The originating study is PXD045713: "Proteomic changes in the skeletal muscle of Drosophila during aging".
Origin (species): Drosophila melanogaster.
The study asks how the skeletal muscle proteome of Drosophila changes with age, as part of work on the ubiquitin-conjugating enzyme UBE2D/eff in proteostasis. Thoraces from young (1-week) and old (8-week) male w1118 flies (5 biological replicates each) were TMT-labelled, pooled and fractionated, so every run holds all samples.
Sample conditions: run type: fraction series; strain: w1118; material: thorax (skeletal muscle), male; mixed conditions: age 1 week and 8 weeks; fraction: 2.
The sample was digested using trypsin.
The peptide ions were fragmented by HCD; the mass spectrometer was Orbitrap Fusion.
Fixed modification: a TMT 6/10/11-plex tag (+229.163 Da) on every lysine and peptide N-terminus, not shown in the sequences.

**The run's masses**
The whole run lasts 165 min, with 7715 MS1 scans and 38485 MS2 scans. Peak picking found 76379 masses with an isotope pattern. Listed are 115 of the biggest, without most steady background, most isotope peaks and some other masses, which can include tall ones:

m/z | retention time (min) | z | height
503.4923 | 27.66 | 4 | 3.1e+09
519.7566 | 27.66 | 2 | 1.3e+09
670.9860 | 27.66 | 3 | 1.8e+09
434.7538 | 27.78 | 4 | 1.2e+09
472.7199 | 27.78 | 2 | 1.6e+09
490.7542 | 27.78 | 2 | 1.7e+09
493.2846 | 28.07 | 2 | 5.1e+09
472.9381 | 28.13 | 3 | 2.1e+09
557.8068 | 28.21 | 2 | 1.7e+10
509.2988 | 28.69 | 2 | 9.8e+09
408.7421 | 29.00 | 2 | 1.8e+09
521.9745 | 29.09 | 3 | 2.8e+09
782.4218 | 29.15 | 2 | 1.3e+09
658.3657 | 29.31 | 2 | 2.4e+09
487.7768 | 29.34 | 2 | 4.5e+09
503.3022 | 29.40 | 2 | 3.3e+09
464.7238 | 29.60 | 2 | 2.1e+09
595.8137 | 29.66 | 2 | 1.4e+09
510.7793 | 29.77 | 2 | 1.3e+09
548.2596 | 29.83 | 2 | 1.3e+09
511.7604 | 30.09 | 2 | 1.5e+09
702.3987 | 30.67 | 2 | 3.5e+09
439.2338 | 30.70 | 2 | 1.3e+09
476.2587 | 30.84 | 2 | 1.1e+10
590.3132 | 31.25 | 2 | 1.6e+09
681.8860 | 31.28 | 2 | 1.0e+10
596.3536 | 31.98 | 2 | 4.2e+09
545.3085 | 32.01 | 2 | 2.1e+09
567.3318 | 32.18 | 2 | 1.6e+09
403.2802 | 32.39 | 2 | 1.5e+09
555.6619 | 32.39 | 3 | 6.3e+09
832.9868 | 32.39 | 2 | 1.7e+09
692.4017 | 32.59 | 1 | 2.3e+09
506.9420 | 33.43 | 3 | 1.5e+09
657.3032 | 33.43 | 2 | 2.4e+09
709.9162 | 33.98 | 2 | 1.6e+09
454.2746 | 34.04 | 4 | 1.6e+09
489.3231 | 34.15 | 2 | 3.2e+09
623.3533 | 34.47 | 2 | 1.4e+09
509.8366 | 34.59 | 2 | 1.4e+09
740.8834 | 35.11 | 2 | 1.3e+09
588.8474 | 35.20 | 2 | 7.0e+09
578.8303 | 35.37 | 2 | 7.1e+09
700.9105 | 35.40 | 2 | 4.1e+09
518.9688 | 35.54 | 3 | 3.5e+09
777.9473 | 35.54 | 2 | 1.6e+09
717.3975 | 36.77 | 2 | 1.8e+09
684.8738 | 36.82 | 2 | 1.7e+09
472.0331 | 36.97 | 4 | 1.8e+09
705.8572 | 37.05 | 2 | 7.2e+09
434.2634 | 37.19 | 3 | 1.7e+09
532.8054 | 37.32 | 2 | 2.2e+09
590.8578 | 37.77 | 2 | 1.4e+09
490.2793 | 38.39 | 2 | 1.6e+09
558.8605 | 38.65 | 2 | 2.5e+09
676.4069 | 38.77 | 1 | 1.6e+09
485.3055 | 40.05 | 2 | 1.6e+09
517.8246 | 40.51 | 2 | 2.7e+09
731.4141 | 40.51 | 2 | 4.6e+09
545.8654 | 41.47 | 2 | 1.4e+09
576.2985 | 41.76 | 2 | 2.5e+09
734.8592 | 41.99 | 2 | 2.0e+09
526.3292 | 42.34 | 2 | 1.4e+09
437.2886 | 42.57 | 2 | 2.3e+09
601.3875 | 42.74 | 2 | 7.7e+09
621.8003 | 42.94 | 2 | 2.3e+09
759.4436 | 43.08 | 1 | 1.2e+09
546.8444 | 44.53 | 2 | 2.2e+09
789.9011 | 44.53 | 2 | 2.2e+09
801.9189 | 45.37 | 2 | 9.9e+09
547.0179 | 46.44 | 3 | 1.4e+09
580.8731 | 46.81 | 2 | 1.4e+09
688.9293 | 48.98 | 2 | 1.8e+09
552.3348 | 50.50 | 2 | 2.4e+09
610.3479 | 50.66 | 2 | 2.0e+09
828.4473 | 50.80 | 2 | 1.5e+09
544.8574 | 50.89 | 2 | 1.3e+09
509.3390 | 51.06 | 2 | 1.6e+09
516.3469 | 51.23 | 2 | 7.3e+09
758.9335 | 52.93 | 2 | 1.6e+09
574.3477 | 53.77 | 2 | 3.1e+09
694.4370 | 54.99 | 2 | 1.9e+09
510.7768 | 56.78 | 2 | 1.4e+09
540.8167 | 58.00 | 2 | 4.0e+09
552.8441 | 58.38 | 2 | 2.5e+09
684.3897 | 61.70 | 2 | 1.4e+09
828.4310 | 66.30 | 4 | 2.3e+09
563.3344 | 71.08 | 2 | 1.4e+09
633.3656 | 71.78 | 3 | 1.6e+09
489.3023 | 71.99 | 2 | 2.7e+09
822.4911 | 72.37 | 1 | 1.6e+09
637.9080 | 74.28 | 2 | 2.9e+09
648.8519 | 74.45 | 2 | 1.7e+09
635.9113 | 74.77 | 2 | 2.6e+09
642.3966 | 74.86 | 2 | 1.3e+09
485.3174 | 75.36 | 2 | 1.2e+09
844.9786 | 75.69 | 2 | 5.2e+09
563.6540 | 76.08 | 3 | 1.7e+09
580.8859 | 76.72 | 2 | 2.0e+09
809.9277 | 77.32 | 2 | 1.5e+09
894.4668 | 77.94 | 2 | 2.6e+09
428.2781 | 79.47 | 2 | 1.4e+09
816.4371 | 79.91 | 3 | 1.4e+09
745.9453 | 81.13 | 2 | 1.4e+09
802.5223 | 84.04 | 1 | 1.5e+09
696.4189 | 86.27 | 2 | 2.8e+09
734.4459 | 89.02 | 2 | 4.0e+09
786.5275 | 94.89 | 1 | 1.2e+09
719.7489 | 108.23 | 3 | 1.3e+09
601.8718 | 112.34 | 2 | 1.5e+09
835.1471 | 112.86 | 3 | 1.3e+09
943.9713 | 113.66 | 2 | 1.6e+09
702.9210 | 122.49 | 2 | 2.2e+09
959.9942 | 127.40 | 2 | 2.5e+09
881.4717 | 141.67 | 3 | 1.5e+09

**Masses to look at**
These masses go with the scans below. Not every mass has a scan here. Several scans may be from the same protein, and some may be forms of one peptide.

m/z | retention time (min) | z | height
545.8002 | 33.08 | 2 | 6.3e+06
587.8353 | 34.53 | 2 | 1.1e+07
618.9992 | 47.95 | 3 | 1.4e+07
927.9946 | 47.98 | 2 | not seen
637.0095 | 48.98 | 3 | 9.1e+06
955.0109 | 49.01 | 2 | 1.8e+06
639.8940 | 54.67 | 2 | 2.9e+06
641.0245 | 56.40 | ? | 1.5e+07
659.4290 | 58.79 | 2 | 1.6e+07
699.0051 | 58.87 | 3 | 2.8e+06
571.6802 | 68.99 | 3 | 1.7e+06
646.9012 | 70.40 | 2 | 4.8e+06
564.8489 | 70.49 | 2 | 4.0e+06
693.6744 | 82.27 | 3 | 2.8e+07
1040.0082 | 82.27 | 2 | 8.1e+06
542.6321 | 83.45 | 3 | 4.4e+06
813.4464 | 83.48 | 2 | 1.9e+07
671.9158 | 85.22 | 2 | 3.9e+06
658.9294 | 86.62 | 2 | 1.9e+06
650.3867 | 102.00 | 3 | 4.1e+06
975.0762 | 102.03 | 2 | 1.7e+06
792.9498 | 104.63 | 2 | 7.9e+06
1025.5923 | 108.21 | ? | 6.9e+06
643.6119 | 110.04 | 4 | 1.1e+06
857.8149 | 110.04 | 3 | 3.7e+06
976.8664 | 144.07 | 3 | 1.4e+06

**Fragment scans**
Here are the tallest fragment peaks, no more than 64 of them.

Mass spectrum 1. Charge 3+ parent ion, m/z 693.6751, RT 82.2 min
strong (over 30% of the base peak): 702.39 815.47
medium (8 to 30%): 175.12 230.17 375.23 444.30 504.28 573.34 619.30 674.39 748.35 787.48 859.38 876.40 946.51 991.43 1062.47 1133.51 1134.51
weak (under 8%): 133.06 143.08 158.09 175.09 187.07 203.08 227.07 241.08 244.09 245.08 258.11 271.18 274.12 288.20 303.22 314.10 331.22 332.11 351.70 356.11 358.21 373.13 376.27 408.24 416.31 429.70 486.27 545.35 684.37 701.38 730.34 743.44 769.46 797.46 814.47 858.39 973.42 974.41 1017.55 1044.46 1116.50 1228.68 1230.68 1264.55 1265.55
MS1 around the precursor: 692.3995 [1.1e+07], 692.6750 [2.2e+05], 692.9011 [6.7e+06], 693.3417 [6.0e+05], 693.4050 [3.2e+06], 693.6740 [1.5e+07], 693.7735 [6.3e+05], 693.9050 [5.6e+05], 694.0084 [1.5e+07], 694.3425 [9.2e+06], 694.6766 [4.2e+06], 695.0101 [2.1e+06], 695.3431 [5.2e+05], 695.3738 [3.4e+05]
Best hit: TIEEIMAADQEDESLR
Assignment confidence: high, 99%
Protein: Rho GDP-dissociation inhibitor 3 (RhoGDI, Q9VW59)
Assigned peaks: {"143.08": "internal AA", "158.09": "y1-NH3", "175.09": "internal MA-CO", "175.12": "y1", "187.07": "internal AD", "203.08": "internal MA", "227.07": "internal ED-H2O", "230.17": "cleaved tag", "244.09": "internal DQ", "245.08": "internal ED", "258.11": "internal QE", "271.18": "y2-NH3", "274.12": "internal MAA", "288.20": "y2", "303.22": "a1", "314.10": "internal DES-H2O", "331.22": "b1", "332.11": "internal DES", "358.21": "y3-NH3", "373.13": "internal DQE", "375.23": "y3", "416.31": "a2", "429.70": "y7-H2O^2+", "444.30": "b2", "486.27": "y4-H2O", "504.28": "y4", "545.35": "a3", "573.34": "b3", "619.30": "y5", "674.39": "a4", "684.37": "b4-H2O", "702.39": "b4", "730.34": "y6-H2O", "748.35": "y6", "787.48": "a5", "797.46": "b5-H2O", "815.47": "b5", "858.39": "y7-H2O", "859.38": "y7-NH3", "876.40": "y7", "946.51": "b6", "973.42": "y8-H2O", "974.41": "y8-NH3", "991.43": "y8", "1017.55": "b7", "1044.46": "y9-H2O", "1062.47": "y9", "1133.51": "y10", "1134.51": "y10 isotope", "1264.55": "y11", "1265.55": "y11 isotope"}

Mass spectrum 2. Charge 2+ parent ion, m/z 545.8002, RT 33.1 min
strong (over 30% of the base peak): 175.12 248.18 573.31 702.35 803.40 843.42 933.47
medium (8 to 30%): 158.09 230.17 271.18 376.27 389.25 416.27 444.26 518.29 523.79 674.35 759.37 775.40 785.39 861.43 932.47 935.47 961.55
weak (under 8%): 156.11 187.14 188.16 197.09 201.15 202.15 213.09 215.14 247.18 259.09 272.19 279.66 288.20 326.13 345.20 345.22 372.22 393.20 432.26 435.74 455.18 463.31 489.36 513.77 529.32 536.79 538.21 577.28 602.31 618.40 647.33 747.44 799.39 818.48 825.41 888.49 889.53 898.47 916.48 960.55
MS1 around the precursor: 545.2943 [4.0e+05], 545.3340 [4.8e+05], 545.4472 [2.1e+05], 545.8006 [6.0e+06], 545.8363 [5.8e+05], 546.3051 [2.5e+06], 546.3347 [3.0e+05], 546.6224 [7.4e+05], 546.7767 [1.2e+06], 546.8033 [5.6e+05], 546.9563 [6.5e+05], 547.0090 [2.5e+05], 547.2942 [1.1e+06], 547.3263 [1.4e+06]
Best hit: DEVETLR
Assignment confidence: low, 40%
Other contenders: DVEETLR - very low, 20%
Protein: RE28421p (CG13016, Q8SYY4), if the peptide is right
Assigned peaks (best match): {"158.09": "y1-NH3", "175.12": "y1", "230.17": "cleaved tag", "271.18": "y2-NH3", "288.20": "y2", "345.20": "b1", "372.22": "y3-NH3", "389.25": "y3", "518.29": "y4", "536.79": "prec-H2O^2+", "573.31": "b3", "674.35": "a4", "702.35": "b4", "775.40": "a5", "785.39": "b5-H2O", "803.40": "b5", "888.49": "a6", "898.47": "b6-H2O", "916.48": "b6"}

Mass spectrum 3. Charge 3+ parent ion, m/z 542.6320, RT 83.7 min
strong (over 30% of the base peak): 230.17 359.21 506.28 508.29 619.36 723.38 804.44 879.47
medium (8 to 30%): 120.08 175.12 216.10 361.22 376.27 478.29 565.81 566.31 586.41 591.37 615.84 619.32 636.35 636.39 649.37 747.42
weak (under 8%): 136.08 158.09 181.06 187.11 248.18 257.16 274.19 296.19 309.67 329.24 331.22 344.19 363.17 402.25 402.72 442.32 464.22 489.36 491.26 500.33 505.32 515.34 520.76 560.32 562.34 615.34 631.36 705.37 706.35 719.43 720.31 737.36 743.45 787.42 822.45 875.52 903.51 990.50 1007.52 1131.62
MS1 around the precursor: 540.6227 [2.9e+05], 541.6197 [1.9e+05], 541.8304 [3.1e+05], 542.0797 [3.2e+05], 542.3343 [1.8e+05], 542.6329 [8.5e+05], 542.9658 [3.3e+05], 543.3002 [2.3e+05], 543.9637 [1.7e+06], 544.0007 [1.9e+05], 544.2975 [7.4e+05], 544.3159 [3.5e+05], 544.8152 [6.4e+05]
Best hit: EFIQGVSQFSVR
Assignment confidence: high, 99%
Protein: Calcineurin subunit B type 1 (CanB, P48451)
Assigned peaks: {"120.08": "imm F", "158.09": "y1-NH3", "175.12": "y1", "187.11": "internal VS", "216.10": "internal SQ", "230.17": "cleaved tag", "257.16": "y2-NH3", "274.19": "y2", "309.67": "y5-H2O^2+", "331.22": "a1", "344.19": "y3-NH3", "359.21": "b1", "361.22": "y3", "363.17": "internal SQF", "402.72": "y7-H2O^2+", "478.29": "a2", "491.26": "y4-NH3", "506.28": "b2", "508.29": "y4", "591.37": "a3", "619.32": "y5-NH3", "619.36": "b3", "636.35": "y5", "705.37": "y6-H2O", "706.35": "y6-NH3", "719.43": "a4", "723.38": "y6", "747.42": "b4", "787.42": "b5-NH3", "804.44": "b5", "822.45": "y7", "875.52": "a6", "879.47": "y8", "903.51": "b6", "990.50": "y9-NH3", "1007.52": "y9"}

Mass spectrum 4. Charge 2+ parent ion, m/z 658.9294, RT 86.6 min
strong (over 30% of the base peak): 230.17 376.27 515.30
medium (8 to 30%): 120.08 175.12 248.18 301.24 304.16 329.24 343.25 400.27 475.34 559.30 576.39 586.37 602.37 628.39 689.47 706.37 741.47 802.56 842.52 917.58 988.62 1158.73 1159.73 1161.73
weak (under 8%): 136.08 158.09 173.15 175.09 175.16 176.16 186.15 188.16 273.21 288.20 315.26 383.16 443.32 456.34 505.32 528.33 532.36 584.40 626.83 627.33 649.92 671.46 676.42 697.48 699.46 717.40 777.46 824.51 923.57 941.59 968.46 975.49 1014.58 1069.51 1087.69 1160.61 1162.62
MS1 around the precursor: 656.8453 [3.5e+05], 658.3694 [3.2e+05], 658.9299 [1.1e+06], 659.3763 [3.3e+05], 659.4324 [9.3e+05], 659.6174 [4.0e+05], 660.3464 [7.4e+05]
Best hit: VADILTVK
Assignment confidence: high, 99%
Protein: Aconitate hydratase, mitochondrial (mAcon1, Q9VIE8)
Assigned peaks: {"230.17": "cleaved tag", "301.24": "a1", "329.24": "b1", "376.27": "y1", "400.27": "b2", "475.34": "y2", "515.30": "b3", "576.39": "y3", "628.39": "b4", "649.92": "prec-H2O^2+", "671.46": "y4-H2O", "689.47": "y4", "741.47": "b5", "802.56": "y5", "824.51": "b6-H2O", "842.52": "b6", "917.58": "y6", "923.57": "b7-H2O", "941.59": "b7", "988.62": "y7"}
Further peaks fit a co-eluting peptide: LLQIAMDER, 2+, precursor 659.37. Ions: y1 175.12, y2 304.16, b2 456.34, b3 584.40, b4 697.48, y8 975.49, b7 1014.58

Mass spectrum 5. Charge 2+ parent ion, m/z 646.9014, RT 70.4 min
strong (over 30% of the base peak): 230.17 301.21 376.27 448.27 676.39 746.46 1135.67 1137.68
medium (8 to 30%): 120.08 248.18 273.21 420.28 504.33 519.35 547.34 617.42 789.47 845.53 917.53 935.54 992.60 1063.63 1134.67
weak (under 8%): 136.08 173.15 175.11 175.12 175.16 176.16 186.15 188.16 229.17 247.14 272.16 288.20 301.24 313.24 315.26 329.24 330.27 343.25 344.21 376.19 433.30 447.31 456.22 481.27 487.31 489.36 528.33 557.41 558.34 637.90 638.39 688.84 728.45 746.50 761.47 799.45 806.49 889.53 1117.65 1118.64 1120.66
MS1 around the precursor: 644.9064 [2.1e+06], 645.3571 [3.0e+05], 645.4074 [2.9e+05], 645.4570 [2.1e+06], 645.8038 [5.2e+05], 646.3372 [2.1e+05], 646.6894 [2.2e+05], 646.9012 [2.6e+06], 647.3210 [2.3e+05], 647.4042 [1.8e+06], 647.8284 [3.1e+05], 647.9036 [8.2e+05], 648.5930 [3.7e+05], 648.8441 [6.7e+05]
Best hit: AFVELQK
Assignment confidence: high, 99%
Protein: Precocious dissociation of sisters 5, isoform A (pds5, A1Z8S6)
Assigned peaks: {"120.08": "imm F", "230.17": "cleaved tag", "247.14": "internal FV", "273.21": "a1", "301.21": "b1", "376.19": "internal FVE", "376.27": "y1", "420.28": "a2", "448.27": "b2", "487.31": "y2-NH3", "504.33": "y2", "519.35": "a3", "547.34": "b3", "617.42": "y3", "637.90": "prec-H2O^2+", "638.39": "prec-NH3^2+", "676.39": "b4", "728.45": "y4-H2O", "746.46": "y4", "761.47": "a5", "789.47": "b5", "845.53": "y5", "889.53": "a6", "917.53": "b6", "992.60": "y6"}

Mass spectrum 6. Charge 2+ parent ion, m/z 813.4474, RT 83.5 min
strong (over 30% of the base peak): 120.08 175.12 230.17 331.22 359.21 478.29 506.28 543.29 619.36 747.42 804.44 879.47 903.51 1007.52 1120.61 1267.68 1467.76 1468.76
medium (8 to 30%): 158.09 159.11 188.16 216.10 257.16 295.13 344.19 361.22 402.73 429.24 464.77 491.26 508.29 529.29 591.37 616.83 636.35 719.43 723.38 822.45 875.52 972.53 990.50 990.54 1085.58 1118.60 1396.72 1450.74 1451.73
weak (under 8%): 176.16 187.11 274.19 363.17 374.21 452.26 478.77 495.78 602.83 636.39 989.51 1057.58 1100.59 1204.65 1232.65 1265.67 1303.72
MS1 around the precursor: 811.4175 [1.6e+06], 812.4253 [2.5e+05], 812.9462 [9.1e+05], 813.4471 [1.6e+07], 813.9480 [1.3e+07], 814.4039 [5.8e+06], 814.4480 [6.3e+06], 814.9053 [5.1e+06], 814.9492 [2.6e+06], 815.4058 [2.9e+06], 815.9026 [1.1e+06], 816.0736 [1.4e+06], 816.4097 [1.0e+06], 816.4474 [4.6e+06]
Same neutral mass as scan 3, at another charge and at about the same time. Recurring here: that scan's y2, y3, y4, y5, y6, y7, y8 and y9.
Best hit: EFIQGVSQFSVR
Assignment confidence: high, 99%
Protein: Calcineurin subunit B type 1 (CanB, P48451)
Assigned peaks: {"120.08": "imm F", "158.09": "y1-NH3", "159.11": "internal VS-CO", "175.12": "y1", "187.11": "internal VS", "216.10": "internal SQ", "230.17": "cleaved tag", "257.16": "y2-NH3", "274.19": "y2", "331.22": "a1", "344.19": "y3-NH3", "359.21": "b1", "361.22": "y3", "363.17": "internal SQF", "402.73": "y7-H2O^2+", "478.29": "a2", "491.26": "y4-NH3", "506.28": "b2", "508.29": "y4", "591.37": "a3", "619.36": "b3", "636.35": "y5", "719.43": "a4", "723.38": "y6", "747.42": "b4", "804.44": "b5", "822.45": "y7", "875.52": "a6", "879.47": "y8", "903.51": "b6", "972.53": "b7-H2O", "989.51": "y9-H2O", "990.50": "y9-NH3", "990.54": "b7", "1007.52": "y9", "1100.59": "b8-H2O", "1118.60": "b8", "1120.61": "y10", "1265.67": "b9", "1267.68": "y11"}

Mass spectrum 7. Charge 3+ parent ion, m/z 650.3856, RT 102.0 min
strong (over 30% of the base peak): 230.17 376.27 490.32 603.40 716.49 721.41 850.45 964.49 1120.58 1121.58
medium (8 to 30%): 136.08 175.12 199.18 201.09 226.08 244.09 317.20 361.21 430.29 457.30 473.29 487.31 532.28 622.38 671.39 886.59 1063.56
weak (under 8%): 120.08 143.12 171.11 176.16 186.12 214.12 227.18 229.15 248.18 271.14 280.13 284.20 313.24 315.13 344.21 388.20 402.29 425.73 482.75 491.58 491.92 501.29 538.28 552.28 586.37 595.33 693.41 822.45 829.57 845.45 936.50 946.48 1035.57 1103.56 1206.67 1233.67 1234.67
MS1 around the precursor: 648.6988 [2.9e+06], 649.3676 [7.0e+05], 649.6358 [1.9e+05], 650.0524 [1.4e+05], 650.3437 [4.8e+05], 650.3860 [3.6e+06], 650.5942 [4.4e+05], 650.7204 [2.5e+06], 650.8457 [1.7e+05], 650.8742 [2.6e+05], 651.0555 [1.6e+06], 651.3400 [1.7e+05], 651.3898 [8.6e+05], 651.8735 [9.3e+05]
Best hit: SIGYAENVGIILNK
Assignment confidence: high, 99%
Protein: Protein suppressor of forked (su(f), P25991)
Assigned peaks: {"136.08": "imm Y", "143.12": "internal IG-CO", "171.11": "internal IG", "186.12": "internal NV-CO", "199.18": "internal II-CO", "201.09": "internal AE", "214.12": "internal NV", "226.08": "internal EN-H2O", "227.18": "internal II", "230.17": "cleaved tag", "244.09": "internal EN", "271.14": "internal NVG", "284.20": "internal GII", "315.13": "internal AEN", "317.20": "b1", "376.27": "y1", "402.29": "a2", "430.29": "b2", "473.29": "y2-NH3", "487.31": "b3", "490.32": "y2", "586.37": "y3-NH3", "603.40": "y3", "693.41": "a5", "716.49": "y4", "721.41": "b5", "822.45": "a6", "829.57": "y5", "850.45": "b6", "886.59": "y6", "936.50": "a7", "946.48": "b7-H2O", "964.49": "b7", "1035.57": "a8", "1063.56": "b8", "1103.56": "b9-NH3", "1120.58": "b9", "1121.58": "b9 isotope", "1233.67": "b10", "1234.67": "b10 isotope"}

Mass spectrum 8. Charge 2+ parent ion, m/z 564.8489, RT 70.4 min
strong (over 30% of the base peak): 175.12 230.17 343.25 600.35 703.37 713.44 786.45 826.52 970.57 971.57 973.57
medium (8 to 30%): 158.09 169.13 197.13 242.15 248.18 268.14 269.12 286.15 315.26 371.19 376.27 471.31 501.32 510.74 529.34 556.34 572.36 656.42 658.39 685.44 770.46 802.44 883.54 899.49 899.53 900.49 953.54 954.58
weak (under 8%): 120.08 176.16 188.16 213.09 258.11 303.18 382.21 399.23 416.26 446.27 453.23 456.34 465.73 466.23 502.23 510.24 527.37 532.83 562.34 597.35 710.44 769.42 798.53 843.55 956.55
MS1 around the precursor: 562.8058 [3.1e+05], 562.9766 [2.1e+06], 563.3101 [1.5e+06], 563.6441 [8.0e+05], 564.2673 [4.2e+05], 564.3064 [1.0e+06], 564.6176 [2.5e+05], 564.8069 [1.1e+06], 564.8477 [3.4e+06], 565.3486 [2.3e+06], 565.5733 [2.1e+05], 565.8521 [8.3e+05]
Best hit: IQELLQR
Assignment confidence: high, 99%
Protein: Homeotic protein empty spiracles (ems, P18488)
Assigned peaks: {"158.09": "y1-NH3", "175.12": "y1", "230.17": "cleaved tag", "242.15": "internal LQ", "258.11": "internal QE", "286.15": "y2-NH3", "303.18": "y2", "315.26": "a1", "343.25": "b1", "371.19": "internal QEL", "399.23": "y3-NH3", "416.26": "y3", "471.31": "b2", "529.34": "y4", "556.34": "prec-NH3^2+", "572.36": "a3", "600.35": "b3", "658.39": "y5", "685.44": "a4", "713.44": "b4", "769.42": "y6-NH3", "786.45": "y6", "798.53": "a5", "826.52": "b5", "954.58": "b6"}

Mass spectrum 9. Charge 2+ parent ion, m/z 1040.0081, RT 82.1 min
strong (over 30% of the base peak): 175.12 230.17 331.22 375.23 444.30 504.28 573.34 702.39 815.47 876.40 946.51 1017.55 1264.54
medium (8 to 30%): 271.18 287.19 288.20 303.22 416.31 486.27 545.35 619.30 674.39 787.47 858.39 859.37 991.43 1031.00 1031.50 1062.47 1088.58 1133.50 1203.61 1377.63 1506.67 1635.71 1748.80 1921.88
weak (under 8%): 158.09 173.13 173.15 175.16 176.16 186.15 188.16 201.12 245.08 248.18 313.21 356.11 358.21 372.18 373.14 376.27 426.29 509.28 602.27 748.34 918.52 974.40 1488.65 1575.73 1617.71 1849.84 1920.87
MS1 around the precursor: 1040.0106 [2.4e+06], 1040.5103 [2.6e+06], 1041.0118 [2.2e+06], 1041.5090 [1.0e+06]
Same neutral mass as scan 1, in a different charge state and at about the same time. The peaks in common include scan 1's y4, y5, y6, y7, y8, y9, y10 and y11.
Best hit: TIEEIMAADQEDESLR
Assignment confidence: high, 99%
Protein: Rho GDP-dissociation inhibitor 3 (RhoGDI, Q9VW59)
Assigned peaks: {"158.09": "y1-NH3", "173.13": "internal SL-CO", "175.12": "y1", "201.12": "internal SL", "230.17": "cleaved tag", "245.08": "internal ED", "271.18": "y2-NH3", "288.20": "y2", "303.22": "a1", "331.22": "b1", "358.21": "y3-NH3", "372.18": "internal IEE", "373.14": "internal DQE", "375.23": "y3", "416.31": "a2", "426.29": "b2-H2O", "444.30": "b2", "486.27": "y4-H2O", "504.28": "y4", "545.35": "a3", "573.34": "b3", "602.27": "y5-NH3", "619.30": "y5", "674.39": "a4", "702.39": "b4", "748.34": "y6", "787.47": "a5", "815.47": "b5", "858.39": "y7-H2O", "859.37": "y7-NH3", "876.40": "y7", "918.52": "a6", "946.51": "b6", "974.40": "y8-NH3", "991.43": "y8", "1017.55": "b7", "1031.00": "prec-H2O^2+", "1031.50": "prec-NH3^2+", "1062.47": "y9", "1088.58": "b8", "1133.50": "y10", "1203.61": "b9", "1264.54": "y11", "1377.63": "y12", "1488.65": "y13-H2O", "1506.67": "y13", "1575.73": "b12", "1617.71": "y14-H2O", "1635.71": "y14", "1748.80": "y15"}

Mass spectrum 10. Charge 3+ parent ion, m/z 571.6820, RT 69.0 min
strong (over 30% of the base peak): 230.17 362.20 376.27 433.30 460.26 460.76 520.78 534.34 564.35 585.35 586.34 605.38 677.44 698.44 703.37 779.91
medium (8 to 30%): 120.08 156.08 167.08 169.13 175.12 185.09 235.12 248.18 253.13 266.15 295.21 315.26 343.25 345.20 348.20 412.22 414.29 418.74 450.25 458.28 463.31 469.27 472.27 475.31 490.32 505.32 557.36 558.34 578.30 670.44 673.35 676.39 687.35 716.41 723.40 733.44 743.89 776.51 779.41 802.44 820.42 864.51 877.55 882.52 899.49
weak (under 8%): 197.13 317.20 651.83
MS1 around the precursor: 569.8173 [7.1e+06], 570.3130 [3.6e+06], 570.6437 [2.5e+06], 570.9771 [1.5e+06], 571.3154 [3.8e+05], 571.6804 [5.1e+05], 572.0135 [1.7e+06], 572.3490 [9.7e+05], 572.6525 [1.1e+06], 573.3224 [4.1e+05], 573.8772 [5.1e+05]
Best hit: DIQHLTVLTSK
Assignment confidence: high, 99%
Protein: Neuroendocrine convertase 2 (amon, Q9VBC7)
Assigned peaks: {"230.17": "cleaved tag", "317.20": "a1", "345.20": "b1", "362.20": "b4^2+", "376.27": "y1", "418.74": "b5^2+", "458.28": "b2", "460.26": "b6-H2O^2+", "460.76": "b6-H2O^2+ isotope", "463.31": "y2", "469.27": "b6^2+", "558.34": "a3", "564.35": "y3", "586.34": "b3", "677.44": "y4", "723.40": "b4", "776.51": "y5", "877.55": "y6"}

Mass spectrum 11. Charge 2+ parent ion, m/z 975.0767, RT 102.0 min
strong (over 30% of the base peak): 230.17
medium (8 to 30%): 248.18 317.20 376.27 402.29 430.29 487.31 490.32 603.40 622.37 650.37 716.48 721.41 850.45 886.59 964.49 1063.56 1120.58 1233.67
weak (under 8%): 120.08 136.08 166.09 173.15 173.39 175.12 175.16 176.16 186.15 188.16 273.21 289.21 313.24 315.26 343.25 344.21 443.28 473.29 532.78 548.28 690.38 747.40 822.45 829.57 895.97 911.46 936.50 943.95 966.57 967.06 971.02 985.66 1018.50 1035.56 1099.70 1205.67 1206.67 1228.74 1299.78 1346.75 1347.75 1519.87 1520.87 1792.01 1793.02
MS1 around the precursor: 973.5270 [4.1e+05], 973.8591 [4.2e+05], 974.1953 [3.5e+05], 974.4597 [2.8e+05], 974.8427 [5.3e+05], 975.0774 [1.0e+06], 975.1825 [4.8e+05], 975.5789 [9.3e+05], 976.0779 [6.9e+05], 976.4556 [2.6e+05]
Same neutral mass as scan 7, in a different charge state and at about the same time. The peaks in common include scan 7's b9, b10, y1, y2, y3, y4, y5 and y6.
Best hit: SIGYAENVGIILNK
Assignment confidence: high, 99%
Protein: Protein suppressor of forked (su(f), P25991)
Assigned peaks: {"136.08": "imm Y", "230.17": "cleaved tag", "289.21": "a1", "317.20": "b1", "376.27": "y1", "402.29": "a2", "430.29": "b2", "473.29": "y2-NH3", "487.31": "b3", "490.32": "y2", "603.40": "y3", "622.37": "a4", "650.37": "b4", "716.48": "y4", "721.41": "b5", "822.45": "a6", "829.57": "y5", "850.45": "b6", "886.59": "y6", "936.50": "a7", "964.49": "b7", "966.57": "prec-NH3^2+", "967.06": "prec-NH3^2+ isotope", "985.66": "y7", "1035.56": "a8", "1063.56": "b8", "1099.70": "y8", "1120.58": "b9", "1205.67": "a10", "1206.67": "a10 isotope", "1228.74": "y9", "1233.67": "b10", "1299.78": "y10", "1346.75": "b11", "1347.75": "b11 isotope", "1519.87": "y12", "1520.87": "y12 isotope"}

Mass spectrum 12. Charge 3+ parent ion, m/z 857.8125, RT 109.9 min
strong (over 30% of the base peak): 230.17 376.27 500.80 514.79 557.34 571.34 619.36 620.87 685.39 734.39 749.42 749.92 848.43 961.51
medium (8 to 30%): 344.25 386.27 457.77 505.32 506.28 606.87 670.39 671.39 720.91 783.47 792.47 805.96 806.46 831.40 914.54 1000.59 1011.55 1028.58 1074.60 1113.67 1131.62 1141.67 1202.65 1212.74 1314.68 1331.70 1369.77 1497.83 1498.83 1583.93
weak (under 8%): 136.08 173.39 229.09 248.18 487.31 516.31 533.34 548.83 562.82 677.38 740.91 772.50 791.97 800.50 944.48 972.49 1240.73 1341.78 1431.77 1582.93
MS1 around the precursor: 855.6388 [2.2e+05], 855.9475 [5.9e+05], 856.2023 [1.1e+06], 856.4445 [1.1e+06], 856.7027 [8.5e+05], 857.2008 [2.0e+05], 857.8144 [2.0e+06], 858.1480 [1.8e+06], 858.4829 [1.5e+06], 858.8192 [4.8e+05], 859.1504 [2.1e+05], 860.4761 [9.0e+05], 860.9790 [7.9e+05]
Best hit: RFPGLNNLVEAGLLNDNEK
Assignment confidence: high, 99%
Protein: Bestrophin 1, isoform C (Best1, A0A0B4K651)
Assigned peaks: {"229.09": "internal NN", "230.17": "cleaved tag", "376.27": "y1", "386.27": "b1", "457.77": "b6^2+", "487.31": "y2-H2O", "505.32": "y2", "506.28": "b7-NH3^2+", "514.79": "b7^2+", "516.31": "b2-NH3", "533.34": "b2", "562.82": "b8-NH3^2+", "571.34": "b8^2+", "619.36": "y3", "620.87": "b9^2+", "670.39": "b4-NH3", "685.39": "b10^2+", "720.91": "b11^2+", "734.39": "y4", "740.91": "b12-NH3^2+", "749.42": "b12^2+", "749.92": "b12^2+ isotope", "772.50": "a5", "783.47": "b5-NH3", "800.50": "b5", "805.96": "b13^2+", "806.46": "b13^2+ isotope", "831.40": "y5-NH3", "848.43": "y5", "914.54": "b6", "944.48": "y6-NH3", "961.51": "y6", "1000.59": "a7", "1011.55": "b7-NH3", "1028.58": "b7", "1074.60": "y7", "1113.67": "a8", "1131.62": "y8", "1141.67": "b8", "1202.65": "y9", "1212.74": "a9", "1240.73": "b9", "1314.68": "y10-NH3", "1331.70": "y10", "1341.78": "a10", "1369.77": "b10", "1497.83": "b12", "1498.83": "b12 isotope"}

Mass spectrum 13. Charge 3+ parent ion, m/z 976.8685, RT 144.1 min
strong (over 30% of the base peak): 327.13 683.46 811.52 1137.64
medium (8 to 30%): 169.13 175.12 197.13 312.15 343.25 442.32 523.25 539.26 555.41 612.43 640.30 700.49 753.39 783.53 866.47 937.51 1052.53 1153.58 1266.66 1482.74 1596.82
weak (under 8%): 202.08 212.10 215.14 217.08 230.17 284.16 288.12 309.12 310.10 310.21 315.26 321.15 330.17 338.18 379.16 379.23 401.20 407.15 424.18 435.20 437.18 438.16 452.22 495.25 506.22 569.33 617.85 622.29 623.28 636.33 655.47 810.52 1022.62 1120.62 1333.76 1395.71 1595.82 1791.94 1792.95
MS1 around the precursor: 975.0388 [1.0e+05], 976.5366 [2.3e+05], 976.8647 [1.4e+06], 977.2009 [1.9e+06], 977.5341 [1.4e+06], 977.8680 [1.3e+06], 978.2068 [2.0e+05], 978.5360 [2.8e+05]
Best hit: IVIGAQPNDPVISEITDALLTSNYR
Assignment confidence: high, 99%
Protein: Signal transducer and activator of transcription (Stat92E, A0A0B4KGE1)
Assigned peaks: {"169.13": "internal PV-CO", "175.12": "y1", "197.13": "internal PV", "202.08": "internal SN", "212.10": "internal PN", "215.14": "internal IT", "217.08": "internal SE", "230.17": "cleaved tag", "288.12": "internal TDA", "310.21": "internal PVI", "312.15": "internal DPV", "315.26": "a1", "321.15": "y2-NH3", "327.13": "internal PND", "330.17": "internal ISE", "338.18": "y2", "343.25": "b1", "401.20": "internal ITDA", "424.18": "internal PNDP", "435.20": "y3-NH3", "442.32": "b2", "452.22": "y3", "523.25": "internal PNDPV", "539.26": "y4", "555.41": "b3", "612.43": "b4", "622.29": "y5-H2O", "623.28": "y5-NH3", "636.33": "internal PNDPVI", "640.30": "y5", "655.47": "a5", "683.46": "b5", "753.39": "y6", "783.53": "a6", "811.52": "b6", "866.47": "y7", "937.51": "y8", "1022.62": "b8", "1052.53": "y9", "1120.62": "b9-NH3", "1137.64": "b9", "1153.58": "y10", "1266.66": "y11", "1333.76": "b11", "1395.71": "y12", "1482.74": "y13", "1595.82": "y14", "1596.82": "y14 isotope", "1791.94": "y16", "1792.95": "y16 isotope"}

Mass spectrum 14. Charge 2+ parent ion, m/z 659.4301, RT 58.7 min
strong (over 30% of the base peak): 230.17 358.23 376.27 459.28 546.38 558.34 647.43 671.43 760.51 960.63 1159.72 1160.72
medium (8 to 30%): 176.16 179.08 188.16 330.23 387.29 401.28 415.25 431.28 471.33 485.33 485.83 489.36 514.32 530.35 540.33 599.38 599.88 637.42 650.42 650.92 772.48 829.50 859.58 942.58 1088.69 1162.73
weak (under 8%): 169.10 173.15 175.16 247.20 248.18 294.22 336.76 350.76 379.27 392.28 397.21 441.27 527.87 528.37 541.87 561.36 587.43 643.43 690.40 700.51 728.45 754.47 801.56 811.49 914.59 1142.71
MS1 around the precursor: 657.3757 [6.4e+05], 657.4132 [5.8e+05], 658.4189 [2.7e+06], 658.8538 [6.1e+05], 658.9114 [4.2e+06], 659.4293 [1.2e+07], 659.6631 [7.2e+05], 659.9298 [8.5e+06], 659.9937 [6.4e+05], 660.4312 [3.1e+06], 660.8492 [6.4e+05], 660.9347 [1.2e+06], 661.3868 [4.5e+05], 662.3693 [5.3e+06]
Best hit: QTVITGIK
Assignment confidence: high, 99%
Protein: Uricase (Uro, P16163)
Assigned peaks: {"230.17": "cleaved tag", "330.23": "a1", "358.23": "b1", "376.27": "y1", "431.28": "a2", "441.27": "b2-H2O", "459.28": "b2", "489.36": "y2", "528.37": "y3-H2O", "530.35": "a3", "540.33": "b3-H2O", "546.38": "y3", "558.34": "b3", "643.43": "a4", "647.43": "y4", "650.42": "prec-H2O^2+", "650.92": "prec-NH3^2+", "671.43": "b4", "754.47": "b5-H2O", "760.51": "y5", "772.48": "b5", "811.49": "b6-H2O", "829.50": "b6", "859.58": "y6", "914.59": "a7", "942.58": "b7", "960.63": "y7"}

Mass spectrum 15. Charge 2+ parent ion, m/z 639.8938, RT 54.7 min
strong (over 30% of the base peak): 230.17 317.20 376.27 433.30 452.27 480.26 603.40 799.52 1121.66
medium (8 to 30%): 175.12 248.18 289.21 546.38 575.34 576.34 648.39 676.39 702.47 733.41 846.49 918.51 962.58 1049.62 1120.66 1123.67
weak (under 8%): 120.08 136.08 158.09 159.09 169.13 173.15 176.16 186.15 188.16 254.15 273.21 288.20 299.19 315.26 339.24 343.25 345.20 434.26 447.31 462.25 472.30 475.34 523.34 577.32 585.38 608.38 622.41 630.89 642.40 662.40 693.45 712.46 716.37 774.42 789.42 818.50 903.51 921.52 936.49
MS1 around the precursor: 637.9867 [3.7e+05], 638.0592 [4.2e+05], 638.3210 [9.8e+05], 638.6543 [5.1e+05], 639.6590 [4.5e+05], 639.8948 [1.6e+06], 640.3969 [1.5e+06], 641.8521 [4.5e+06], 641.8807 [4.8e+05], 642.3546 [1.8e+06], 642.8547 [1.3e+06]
Best hit: SYPVGIGK
Assignment confidence: high, 99%
Protein: Uncharacterized protein, isoform C (CG10441, X2JAE9)
Assigned peaks: {"136.08": "imm Y", "230.17": "cleaved tag", "254.15": "internal PVG", "289.21": "a1", "317.20": "b1", "376.27": "y1", "433.30": "y2", "452.27": "a2", "462.25": "b2-H2O", "480.26": "b2", "546.38": "y3", "577.32": "b3", "603.40": "y4", "630.89": "prec-H2O^2+", "648.39": "a4", "676.39": "b4", "702.47": "y5", "733.41": "b5", "799.52": "y6", "818.50": "a6", "846.49": "b6", "903.51": "b7", "962.58": "y7"}

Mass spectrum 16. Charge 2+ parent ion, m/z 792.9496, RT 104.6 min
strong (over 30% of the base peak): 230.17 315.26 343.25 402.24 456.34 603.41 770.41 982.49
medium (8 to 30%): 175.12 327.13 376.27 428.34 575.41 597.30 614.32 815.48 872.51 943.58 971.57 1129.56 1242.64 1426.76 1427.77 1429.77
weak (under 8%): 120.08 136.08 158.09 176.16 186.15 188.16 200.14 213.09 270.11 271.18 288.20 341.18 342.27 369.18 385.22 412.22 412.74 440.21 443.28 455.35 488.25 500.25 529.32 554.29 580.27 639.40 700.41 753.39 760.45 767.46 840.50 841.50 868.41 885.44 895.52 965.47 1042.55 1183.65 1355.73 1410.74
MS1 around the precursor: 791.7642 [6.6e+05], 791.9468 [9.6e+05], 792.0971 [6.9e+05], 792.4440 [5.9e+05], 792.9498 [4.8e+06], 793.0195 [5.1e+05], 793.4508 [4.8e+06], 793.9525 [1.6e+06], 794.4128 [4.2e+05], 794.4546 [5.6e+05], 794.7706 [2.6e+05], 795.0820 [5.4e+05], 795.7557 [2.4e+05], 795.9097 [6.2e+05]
Best hit: LIFPDGVPDNLR
Assignment confidence: high, 99%
Protein: Conserved oligomeric Golgi complex subunit 8 (Cog8, Q9VKH0)
Assigned peaks: {"120.08": "imm F", "158.09": "y1-NH3", "175.12": "y1", "213.09": "internal PD", "230.17": "cleaved tag", "270.11": "internal PDG", "271.18": "y2-NH3", "288.20": "y2", "315.26": "a1", "327.13": "internal PDN", "343.25": "b1", "369.18": "internal PDGV", "385.22": "y3-NH3", "402.24": "y3", "428.34": "a2", "440.21": "internal PDNL", "456.34": "b2", "500.25": "y4-NH3", "575.41": "a3", "597.30": "y5-NH3", "603.41": "b3", "614.32": "y5", "753.39": "y7-NH3", "770.41": "y7", "815.48": "b5", "868.41": "y8-NH3", "872.51": "b6", "885.44": "y8", "943.58": "a7", "965.47": "y9-NH3", "971.57": "b7", "982.49": "y9", "1129.56": "y10", "1183.65": "b9", "1242.64": "y11"}

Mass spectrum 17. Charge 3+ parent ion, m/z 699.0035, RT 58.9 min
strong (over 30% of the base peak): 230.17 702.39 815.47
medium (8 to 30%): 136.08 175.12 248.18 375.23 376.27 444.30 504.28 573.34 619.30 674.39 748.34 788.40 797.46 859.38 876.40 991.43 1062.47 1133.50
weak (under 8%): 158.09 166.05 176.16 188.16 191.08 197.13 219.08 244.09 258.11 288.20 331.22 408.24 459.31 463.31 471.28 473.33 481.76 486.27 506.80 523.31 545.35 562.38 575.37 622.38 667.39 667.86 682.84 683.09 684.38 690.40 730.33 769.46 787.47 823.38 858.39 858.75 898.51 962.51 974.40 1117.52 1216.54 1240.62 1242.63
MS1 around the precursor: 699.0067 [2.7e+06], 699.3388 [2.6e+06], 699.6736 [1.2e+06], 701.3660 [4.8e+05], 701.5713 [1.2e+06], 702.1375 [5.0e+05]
Relative to scan 1, the neutral mass is about 15.99 Da heavier. Recurring here: that scan's y3, y4, y5, y6, y7, y8, y9 and y10. Shifted by that mass: scan 1's b6 to 962.51.
Best hit: TIEEIM[Oxidation]AADQEDESLR
Assignment confidence: high, 99%
Protein: Rho GDP-dissociation inhibitor 3 (RhoGDI, Q9VW59)
Assigned peaks: {"158.09": "y1-NH3", "175.12": "y1", "191.08": "internal M[Oxidation]A-CO", "219.08": "internal M[Oxidation]A", "230.17": "cleaved tag", "244.09": "internal DQ", "258.11": "internal QE", "288.20": "y2", "331.22": "b1", "375.23": "y3", "444.30": "b2", "486.27": "y4-H2O", "504.28": "y4", "545.35": "a3", "573.34": "b3", "619.30": "y5", "674.39": "a4", "684.38": "b4-H2O", "702.39": "b4", "730.33": "y6-H2O", "748.34": "y6", "787.47": "a5", "797.46": "b5-H2O", "815.47": "b5", "858.39": "y7-H2O", "859.38": "y7-NH3", "876.40": "y7", "898.51": "b6-CH4SO", "962.51": "b6", "974.40": "y8-NH3", "991.43": "y8", "1062.47": "y9", "1133.50": "y10", "1216.54": "y11-CH4SO"}

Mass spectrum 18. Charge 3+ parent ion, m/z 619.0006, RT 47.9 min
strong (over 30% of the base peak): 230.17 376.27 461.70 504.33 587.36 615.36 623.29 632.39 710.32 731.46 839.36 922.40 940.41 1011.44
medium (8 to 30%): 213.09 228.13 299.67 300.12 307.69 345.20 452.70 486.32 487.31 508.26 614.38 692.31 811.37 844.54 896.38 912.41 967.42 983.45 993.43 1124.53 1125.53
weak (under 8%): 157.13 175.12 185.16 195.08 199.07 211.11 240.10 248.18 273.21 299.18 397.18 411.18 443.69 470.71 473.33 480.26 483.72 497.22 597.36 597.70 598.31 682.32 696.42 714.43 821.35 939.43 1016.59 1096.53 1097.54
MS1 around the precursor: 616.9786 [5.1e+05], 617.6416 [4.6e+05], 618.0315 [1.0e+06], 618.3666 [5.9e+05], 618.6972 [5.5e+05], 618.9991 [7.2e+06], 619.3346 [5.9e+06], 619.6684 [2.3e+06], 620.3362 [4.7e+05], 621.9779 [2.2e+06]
Best hit: DYDSETAIVQQK
Assignment confidence: high, 99%
Protein: FI02158p (Dmel\CG40470, Q7PLV6)
Assigned peaks: {"228.13": "internal VQ", "230.17": "cleaved tag", "345.20": "b1", "376.27": "y1", "480.26": "a2", "486.32": "y2-H2O", "487.31": "y2-NH3", "504.33": "y2", "508.26": "b2", "614.38": "y3-H2O", "615.36": "y3-NH3", "623.29": "b3", "632.39": "y3", "682.32": "a4", "692.31": "b4-H2O", "710.32": "b4", "714.43": "y4-NH3", "731.46": "y4", "811.37": "a5", "821.35": "b5-H2O", "839.36": "b5", "844.54": "y5", "912.41": "a6", "922.40": "b6-H2O", "940.41": "b6", "983.45": "a7", "993.43": "b7-H2O", "1011.44": "b7", "1096.53": "a8", "1097.54": "a8 isotope", "1124.53": "b8", "1125.53": "b8 isotope"}

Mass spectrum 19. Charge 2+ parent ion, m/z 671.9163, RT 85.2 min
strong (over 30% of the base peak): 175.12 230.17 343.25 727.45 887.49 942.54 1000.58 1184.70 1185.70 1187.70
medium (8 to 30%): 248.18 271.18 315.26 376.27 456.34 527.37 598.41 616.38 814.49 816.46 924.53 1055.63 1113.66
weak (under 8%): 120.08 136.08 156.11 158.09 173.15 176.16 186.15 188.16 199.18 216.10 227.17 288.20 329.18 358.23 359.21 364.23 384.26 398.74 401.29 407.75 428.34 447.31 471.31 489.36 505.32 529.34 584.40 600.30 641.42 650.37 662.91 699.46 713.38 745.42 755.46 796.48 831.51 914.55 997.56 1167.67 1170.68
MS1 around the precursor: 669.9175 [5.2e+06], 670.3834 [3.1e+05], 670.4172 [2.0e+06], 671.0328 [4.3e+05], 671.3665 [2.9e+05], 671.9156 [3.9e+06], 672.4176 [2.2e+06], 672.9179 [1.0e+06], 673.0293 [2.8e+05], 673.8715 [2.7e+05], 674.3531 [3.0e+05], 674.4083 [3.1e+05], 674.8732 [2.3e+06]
Best hit: LLAAESQLIR
Assignment confidence: high, 99%
Protein: Neurobeachin (rg, Q9W4E2)
Assigned peaks: {"158.09": "y1-NH3", "175.12": "y1", "199.18": "internal LI-CO", "216.10": "internal SQ", "227.17": "internal LI", "230.17": "cleaved tag", "271.18": "y2-NH3", "288.20": "y2", "315.26": "a1", "329.18": "internal SQL", "343.25": "b1", "384.26": "y3-NH3", "401.29": "y3", "428.34": "a2", "456.34": "b2", "527.37": "b3", "529.34": "y4", "598.41": "b4", "616.38": "y5", "662.91": "prec-H2O^2+", "699.46": "a5", "727.45": "b5", "745.42": "y6", "796.48": "b6-H2O", "814.49": "b6", "816.46": "y7", "887.49": "y8", "914.55": "a7", "924.53": "b7-H2O", "942.54": "b7", "1000.58": "y9", "1055.63": "b8"}

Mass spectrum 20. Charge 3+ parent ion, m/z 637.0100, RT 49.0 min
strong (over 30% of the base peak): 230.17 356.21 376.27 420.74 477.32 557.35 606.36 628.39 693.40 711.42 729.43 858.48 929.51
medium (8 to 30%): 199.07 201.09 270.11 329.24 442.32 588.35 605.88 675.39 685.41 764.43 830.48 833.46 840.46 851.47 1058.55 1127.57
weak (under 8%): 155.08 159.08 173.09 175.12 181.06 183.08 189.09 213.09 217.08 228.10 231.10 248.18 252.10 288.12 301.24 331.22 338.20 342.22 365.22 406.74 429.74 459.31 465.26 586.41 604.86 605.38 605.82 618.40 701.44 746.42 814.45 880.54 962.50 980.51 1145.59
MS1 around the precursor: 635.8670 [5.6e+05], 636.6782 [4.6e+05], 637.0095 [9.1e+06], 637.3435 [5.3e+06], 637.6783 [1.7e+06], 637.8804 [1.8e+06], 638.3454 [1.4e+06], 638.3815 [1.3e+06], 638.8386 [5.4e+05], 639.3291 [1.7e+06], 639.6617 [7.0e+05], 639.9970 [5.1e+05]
Best hit: VIDATEAESASETK
Assignment confidence: high, 99%
Protein: Neurobeachin (rg, Q9W4E2)
Assigned peaks: {"155.08": "internal AT-H2O", "159.08": "internal SA", "173.09": "internal AT", "183.08": "internal EA-H2O", "189.09": "internal ES-CO", "199.07": "internal ES-H2O", "201.09": "internal EA", "213.09": "internal TE-H2O", "217.08": "internal ES", "230.17": "cleaved tag", "231.10": "internal TE", "270.11": "internal DAT-H2O", "288.12": "internal DAT", "301.24": "a1", "329.24": "b1", "338.20": "y4-H2O^2+", "376.27": "y1", "442.32": "b2", "459.31": "y2-H2O", "477.32": "y2", "557.35": "b3", "588.35": "y3-H2O", "606.36": "y3", "628.39": "b4", "675.39": "y4-H2O", "693.40": "y4", "701.44": "a5", "711.42": "b5-H2O", "729.43": "b5", "746.42": "y5-H2O", "764.43": "y5", "830.48": "a6", "833.46": "y6-H2O", "840.46": "b6-H2O", "851.47": "y6", "858.48": "b6", "929.51": "b7", "962.50": "y7-H2O", "980.51": "y7", "1058.55": "b8", "1127.57": "b9-H2O", "1145.59": "b9"}

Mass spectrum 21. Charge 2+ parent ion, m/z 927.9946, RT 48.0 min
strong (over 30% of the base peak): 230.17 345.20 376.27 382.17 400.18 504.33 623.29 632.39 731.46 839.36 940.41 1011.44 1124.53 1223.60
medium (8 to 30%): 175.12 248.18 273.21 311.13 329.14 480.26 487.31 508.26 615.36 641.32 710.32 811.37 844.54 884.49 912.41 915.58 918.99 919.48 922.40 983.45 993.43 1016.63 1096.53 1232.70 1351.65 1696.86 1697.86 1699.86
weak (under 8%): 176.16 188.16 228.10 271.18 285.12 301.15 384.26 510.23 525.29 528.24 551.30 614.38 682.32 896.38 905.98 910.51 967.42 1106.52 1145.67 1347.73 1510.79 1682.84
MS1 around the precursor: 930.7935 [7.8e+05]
The same neutral mass as scan 18, in a different charge state and at about the same time. The peaks in common include scan 18's b6, b7, b8, y1, y2, y3, y4 and y5.
Best hit: DYDSETAIVQQK
Assignment confidence: high, 99%
Protein: FI02158p (Dmel\CG40470, Q7PLV6)
Assigned peaks: {"230.17": "cleaved tag", "345.20": "b1", "376.27": "y1", "480.26": "a2", "487.31": "y2-NH3", "504.33": "y2", "508.26": "b2", "614.38": "y3-H2O", "615.36": "y3-NH3", "623.29": "b3", "632.39": "y3", "682.32": "a4", "710.32": "b4", "731.46": "y4", "811.37": "a5", "839.36": "b5", "844.54": "y5", "912.41": "a6", "915.58": "y6", "918.99": "prec-H2O^2+", "919.48": "prec-NH3^2+", "922.40": "b6-H2O", "940.41": "b6", "983.45": "a7", "993.43": "b7-H2O", "1011.44": "b7", "1016.63": "y7", "1096.53": "a8", "1106.52": "b8-H2O", "1124.53": "b8", "1145.67": "y8", "1223.60": "b9", "1232.70": "y9", "1347.73": "y10", "1351.65": "b10", "1510.79": "y11"}

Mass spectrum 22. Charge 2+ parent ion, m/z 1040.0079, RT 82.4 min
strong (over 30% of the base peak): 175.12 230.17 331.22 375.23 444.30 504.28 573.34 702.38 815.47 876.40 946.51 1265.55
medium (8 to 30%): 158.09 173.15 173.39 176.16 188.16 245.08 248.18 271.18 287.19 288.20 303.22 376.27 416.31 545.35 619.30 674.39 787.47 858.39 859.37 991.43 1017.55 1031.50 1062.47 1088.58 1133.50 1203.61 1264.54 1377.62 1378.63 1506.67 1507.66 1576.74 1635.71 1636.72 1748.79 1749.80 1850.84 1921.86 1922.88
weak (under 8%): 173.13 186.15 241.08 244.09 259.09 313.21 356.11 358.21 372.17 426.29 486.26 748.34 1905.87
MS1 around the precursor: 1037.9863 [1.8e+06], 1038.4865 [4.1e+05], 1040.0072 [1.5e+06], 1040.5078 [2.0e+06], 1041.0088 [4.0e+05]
The same precursor as scan 9 and at about the same time. Shared peaks include scan 9's y8, y9, y10, y11, y12, y13, y14 and y15.
Best hit: TIEEIMAADQEDESLR
Assignment confidence: high, 99%
Protein: Rho GDP-dissociation inhibitor 3 (RhoGDI, Q9VW59)
Assigned peaks: {"158.09": "y1-NH3", "175.12": "y1", "230.17": "cleaved tag", "241.08": "internal EE-H2O", "244.09": "internal DQ", "245.08": "internal ED", "259.09": "internal EE", "271.18": "y2-NH3", "288.20": "y2", "303.22": "a1", "331.22": "b1", "358.21": "y3-NH3", "372.17": "internal IEE", "375.23": "y3", "416.31": "a2", "426.29": "b2-H2O", "444.30": "b2", "486.26": "y4-H2O", "504.28": "y4", "545.35": "a3", "573.34": "b3", "619.30": "y5", "674.39": "a4", "702.38": "b4", "748.34": "y6", "787.47": "a5", "815.47": "b5", "858.39": "y7-H2O", "859.37": "y7-NH3", "876.40": "y7", "946.51": "b6", "991.43": "y8", "1017.55": "b7", "1031.50": "prec-NH3^2+", "1062.47": "y9", "1088.58": "b8", "1133.50": "y10", "1203.61": "b9", "1264.54": "y11", "1265.55": "y11 isotope", "1377.62": "y12", "1378.63": "y12 isotope", "1506.67": "y13", "1507.66": "y13 isotope", "1635.71": "y14", "1636.72": "y14 isotope", "1748.79": "y15", "1749.80": "y15 isotope"}

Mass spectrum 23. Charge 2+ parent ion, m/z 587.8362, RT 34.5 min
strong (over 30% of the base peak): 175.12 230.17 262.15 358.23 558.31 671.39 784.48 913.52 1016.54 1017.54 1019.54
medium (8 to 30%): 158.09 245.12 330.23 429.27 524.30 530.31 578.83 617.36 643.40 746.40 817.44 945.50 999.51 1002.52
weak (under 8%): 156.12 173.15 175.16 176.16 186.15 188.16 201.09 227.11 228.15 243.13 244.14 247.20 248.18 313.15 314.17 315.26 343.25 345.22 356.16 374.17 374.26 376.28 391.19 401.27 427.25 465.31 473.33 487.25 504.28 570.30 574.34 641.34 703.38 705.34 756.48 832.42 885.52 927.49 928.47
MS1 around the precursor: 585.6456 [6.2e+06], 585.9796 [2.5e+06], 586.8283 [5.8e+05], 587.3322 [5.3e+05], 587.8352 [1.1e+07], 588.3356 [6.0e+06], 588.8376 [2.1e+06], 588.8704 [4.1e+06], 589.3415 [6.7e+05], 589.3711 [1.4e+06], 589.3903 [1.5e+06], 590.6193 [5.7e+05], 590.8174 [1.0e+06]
Best hit: QAELIESR
Assignment confidence: high, 98%
Protein: Diamond (dind, E2QCZ3)
Assigned peaks: {"158.09": "y1-NH3", "175.12": "y1", "201.09": "internal AE", "230.17": "cleaved tag", "243.13": "internal EL", "244.14": "y2-H2O", "245.12": "y2-NH3", "262.15": "y2", "314.17": "internal AEL", "330.23": "a1", "358.23": "b1", "374.17": "y3-NH3", "391.19": "y3", "401.27": "a2", "427.25": "internal AELI", "429.27": "b2", "487.25": "y4-NH3", "504.28": "y4", "530.31": "a3", "558.31": "b3", "578.83": "prec-H2O^2+", "617.36": "y5", "643.40": "a4", "671.39": "b4", "746.40": "y6", "756.48": "a5", "784.48": "b5", "817.44": "y7", "885.52": "a6", "913.52": "b6"}

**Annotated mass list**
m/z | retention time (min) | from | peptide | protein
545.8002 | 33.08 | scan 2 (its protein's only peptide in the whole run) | DEVETLR (only a guess) | RE28421p (Q8SYY4), if the peptide is right (rests on one peptide)
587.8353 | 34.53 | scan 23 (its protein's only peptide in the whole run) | QAELIESR | dind (rests on one peptide)
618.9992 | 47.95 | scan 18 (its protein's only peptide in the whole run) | DYDSETAIVQQK | FI02158p (Q7PLV6) (rests on one peptide)
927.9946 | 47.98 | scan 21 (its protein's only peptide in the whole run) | DYDSETAIVQQK | FI02158p (Q7PLV6) (rests on one peptide)
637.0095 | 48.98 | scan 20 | VIDATEAESASETK | rg
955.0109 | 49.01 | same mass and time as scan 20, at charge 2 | VIDATEAESASETK | rg
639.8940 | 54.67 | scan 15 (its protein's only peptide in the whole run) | SYPVGIGK | Uncharacterized protein, isoform C (X2JAE9) (rests on one peptide)
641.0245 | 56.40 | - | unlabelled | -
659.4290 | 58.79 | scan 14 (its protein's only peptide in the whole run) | QTVITGIK | Uro (rests on one peptide)
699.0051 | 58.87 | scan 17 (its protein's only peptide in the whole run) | TIEEIM[Oxidation]AADQEDESLR | RhoGDI (rests on one peptide)
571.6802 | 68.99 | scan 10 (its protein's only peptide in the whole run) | DIQHLTVLTSK | amon (rests on one peptide)
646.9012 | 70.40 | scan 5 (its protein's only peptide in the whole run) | AFVELQK | pds5 (rests on one peptide)
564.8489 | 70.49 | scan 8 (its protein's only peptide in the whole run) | IQELLQR | ems (rests on one peptide)
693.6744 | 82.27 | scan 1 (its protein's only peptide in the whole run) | TIEEIMAADQEDESLR | RhoGDI (rests on one peptide)
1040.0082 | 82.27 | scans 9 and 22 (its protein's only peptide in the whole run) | TIEEIMAADQEDESLR | RhoGDI (rests on one peptide)
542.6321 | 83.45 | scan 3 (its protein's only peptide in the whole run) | EFIQGVSQFSVR | CanB (rests on one peptide)
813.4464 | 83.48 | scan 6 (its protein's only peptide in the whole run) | EFIQGVSQFSVR | CanB (rests on one peptide)
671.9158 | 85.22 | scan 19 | LLAAESQLIR | rg
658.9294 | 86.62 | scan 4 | VADILTVK | mAcon1
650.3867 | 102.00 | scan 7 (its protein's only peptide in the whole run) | SIGYAENVGIILNK | su(f) (rests on one peptide)
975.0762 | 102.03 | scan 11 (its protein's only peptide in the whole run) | SIGYAENVGIILNK | su(f) (rests on one peptide)
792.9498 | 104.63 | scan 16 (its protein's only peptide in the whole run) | LIFPDGVPDNLR | Cog8 (rests on one peptide)
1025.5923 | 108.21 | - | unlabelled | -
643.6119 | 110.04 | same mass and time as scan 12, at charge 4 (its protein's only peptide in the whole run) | RFPGLNNLVEAGLLNDNEK | Best1 (rests on one peptide)
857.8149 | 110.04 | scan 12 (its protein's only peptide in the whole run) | RFPGLNNLVEAGLLNDNEK | Best1 (rests on one peptide)
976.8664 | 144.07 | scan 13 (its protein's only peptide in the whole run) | IVIGAQPNDPVISEITDALLTSNYR | Stat92E (rests on one peptide)

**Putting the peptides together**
- Scans 19 and 20: 2 peptides of Neurobeachin (rg, Q9W4E2). These scans cover residues 929-938 and 1541-1554 of its 3466 residues.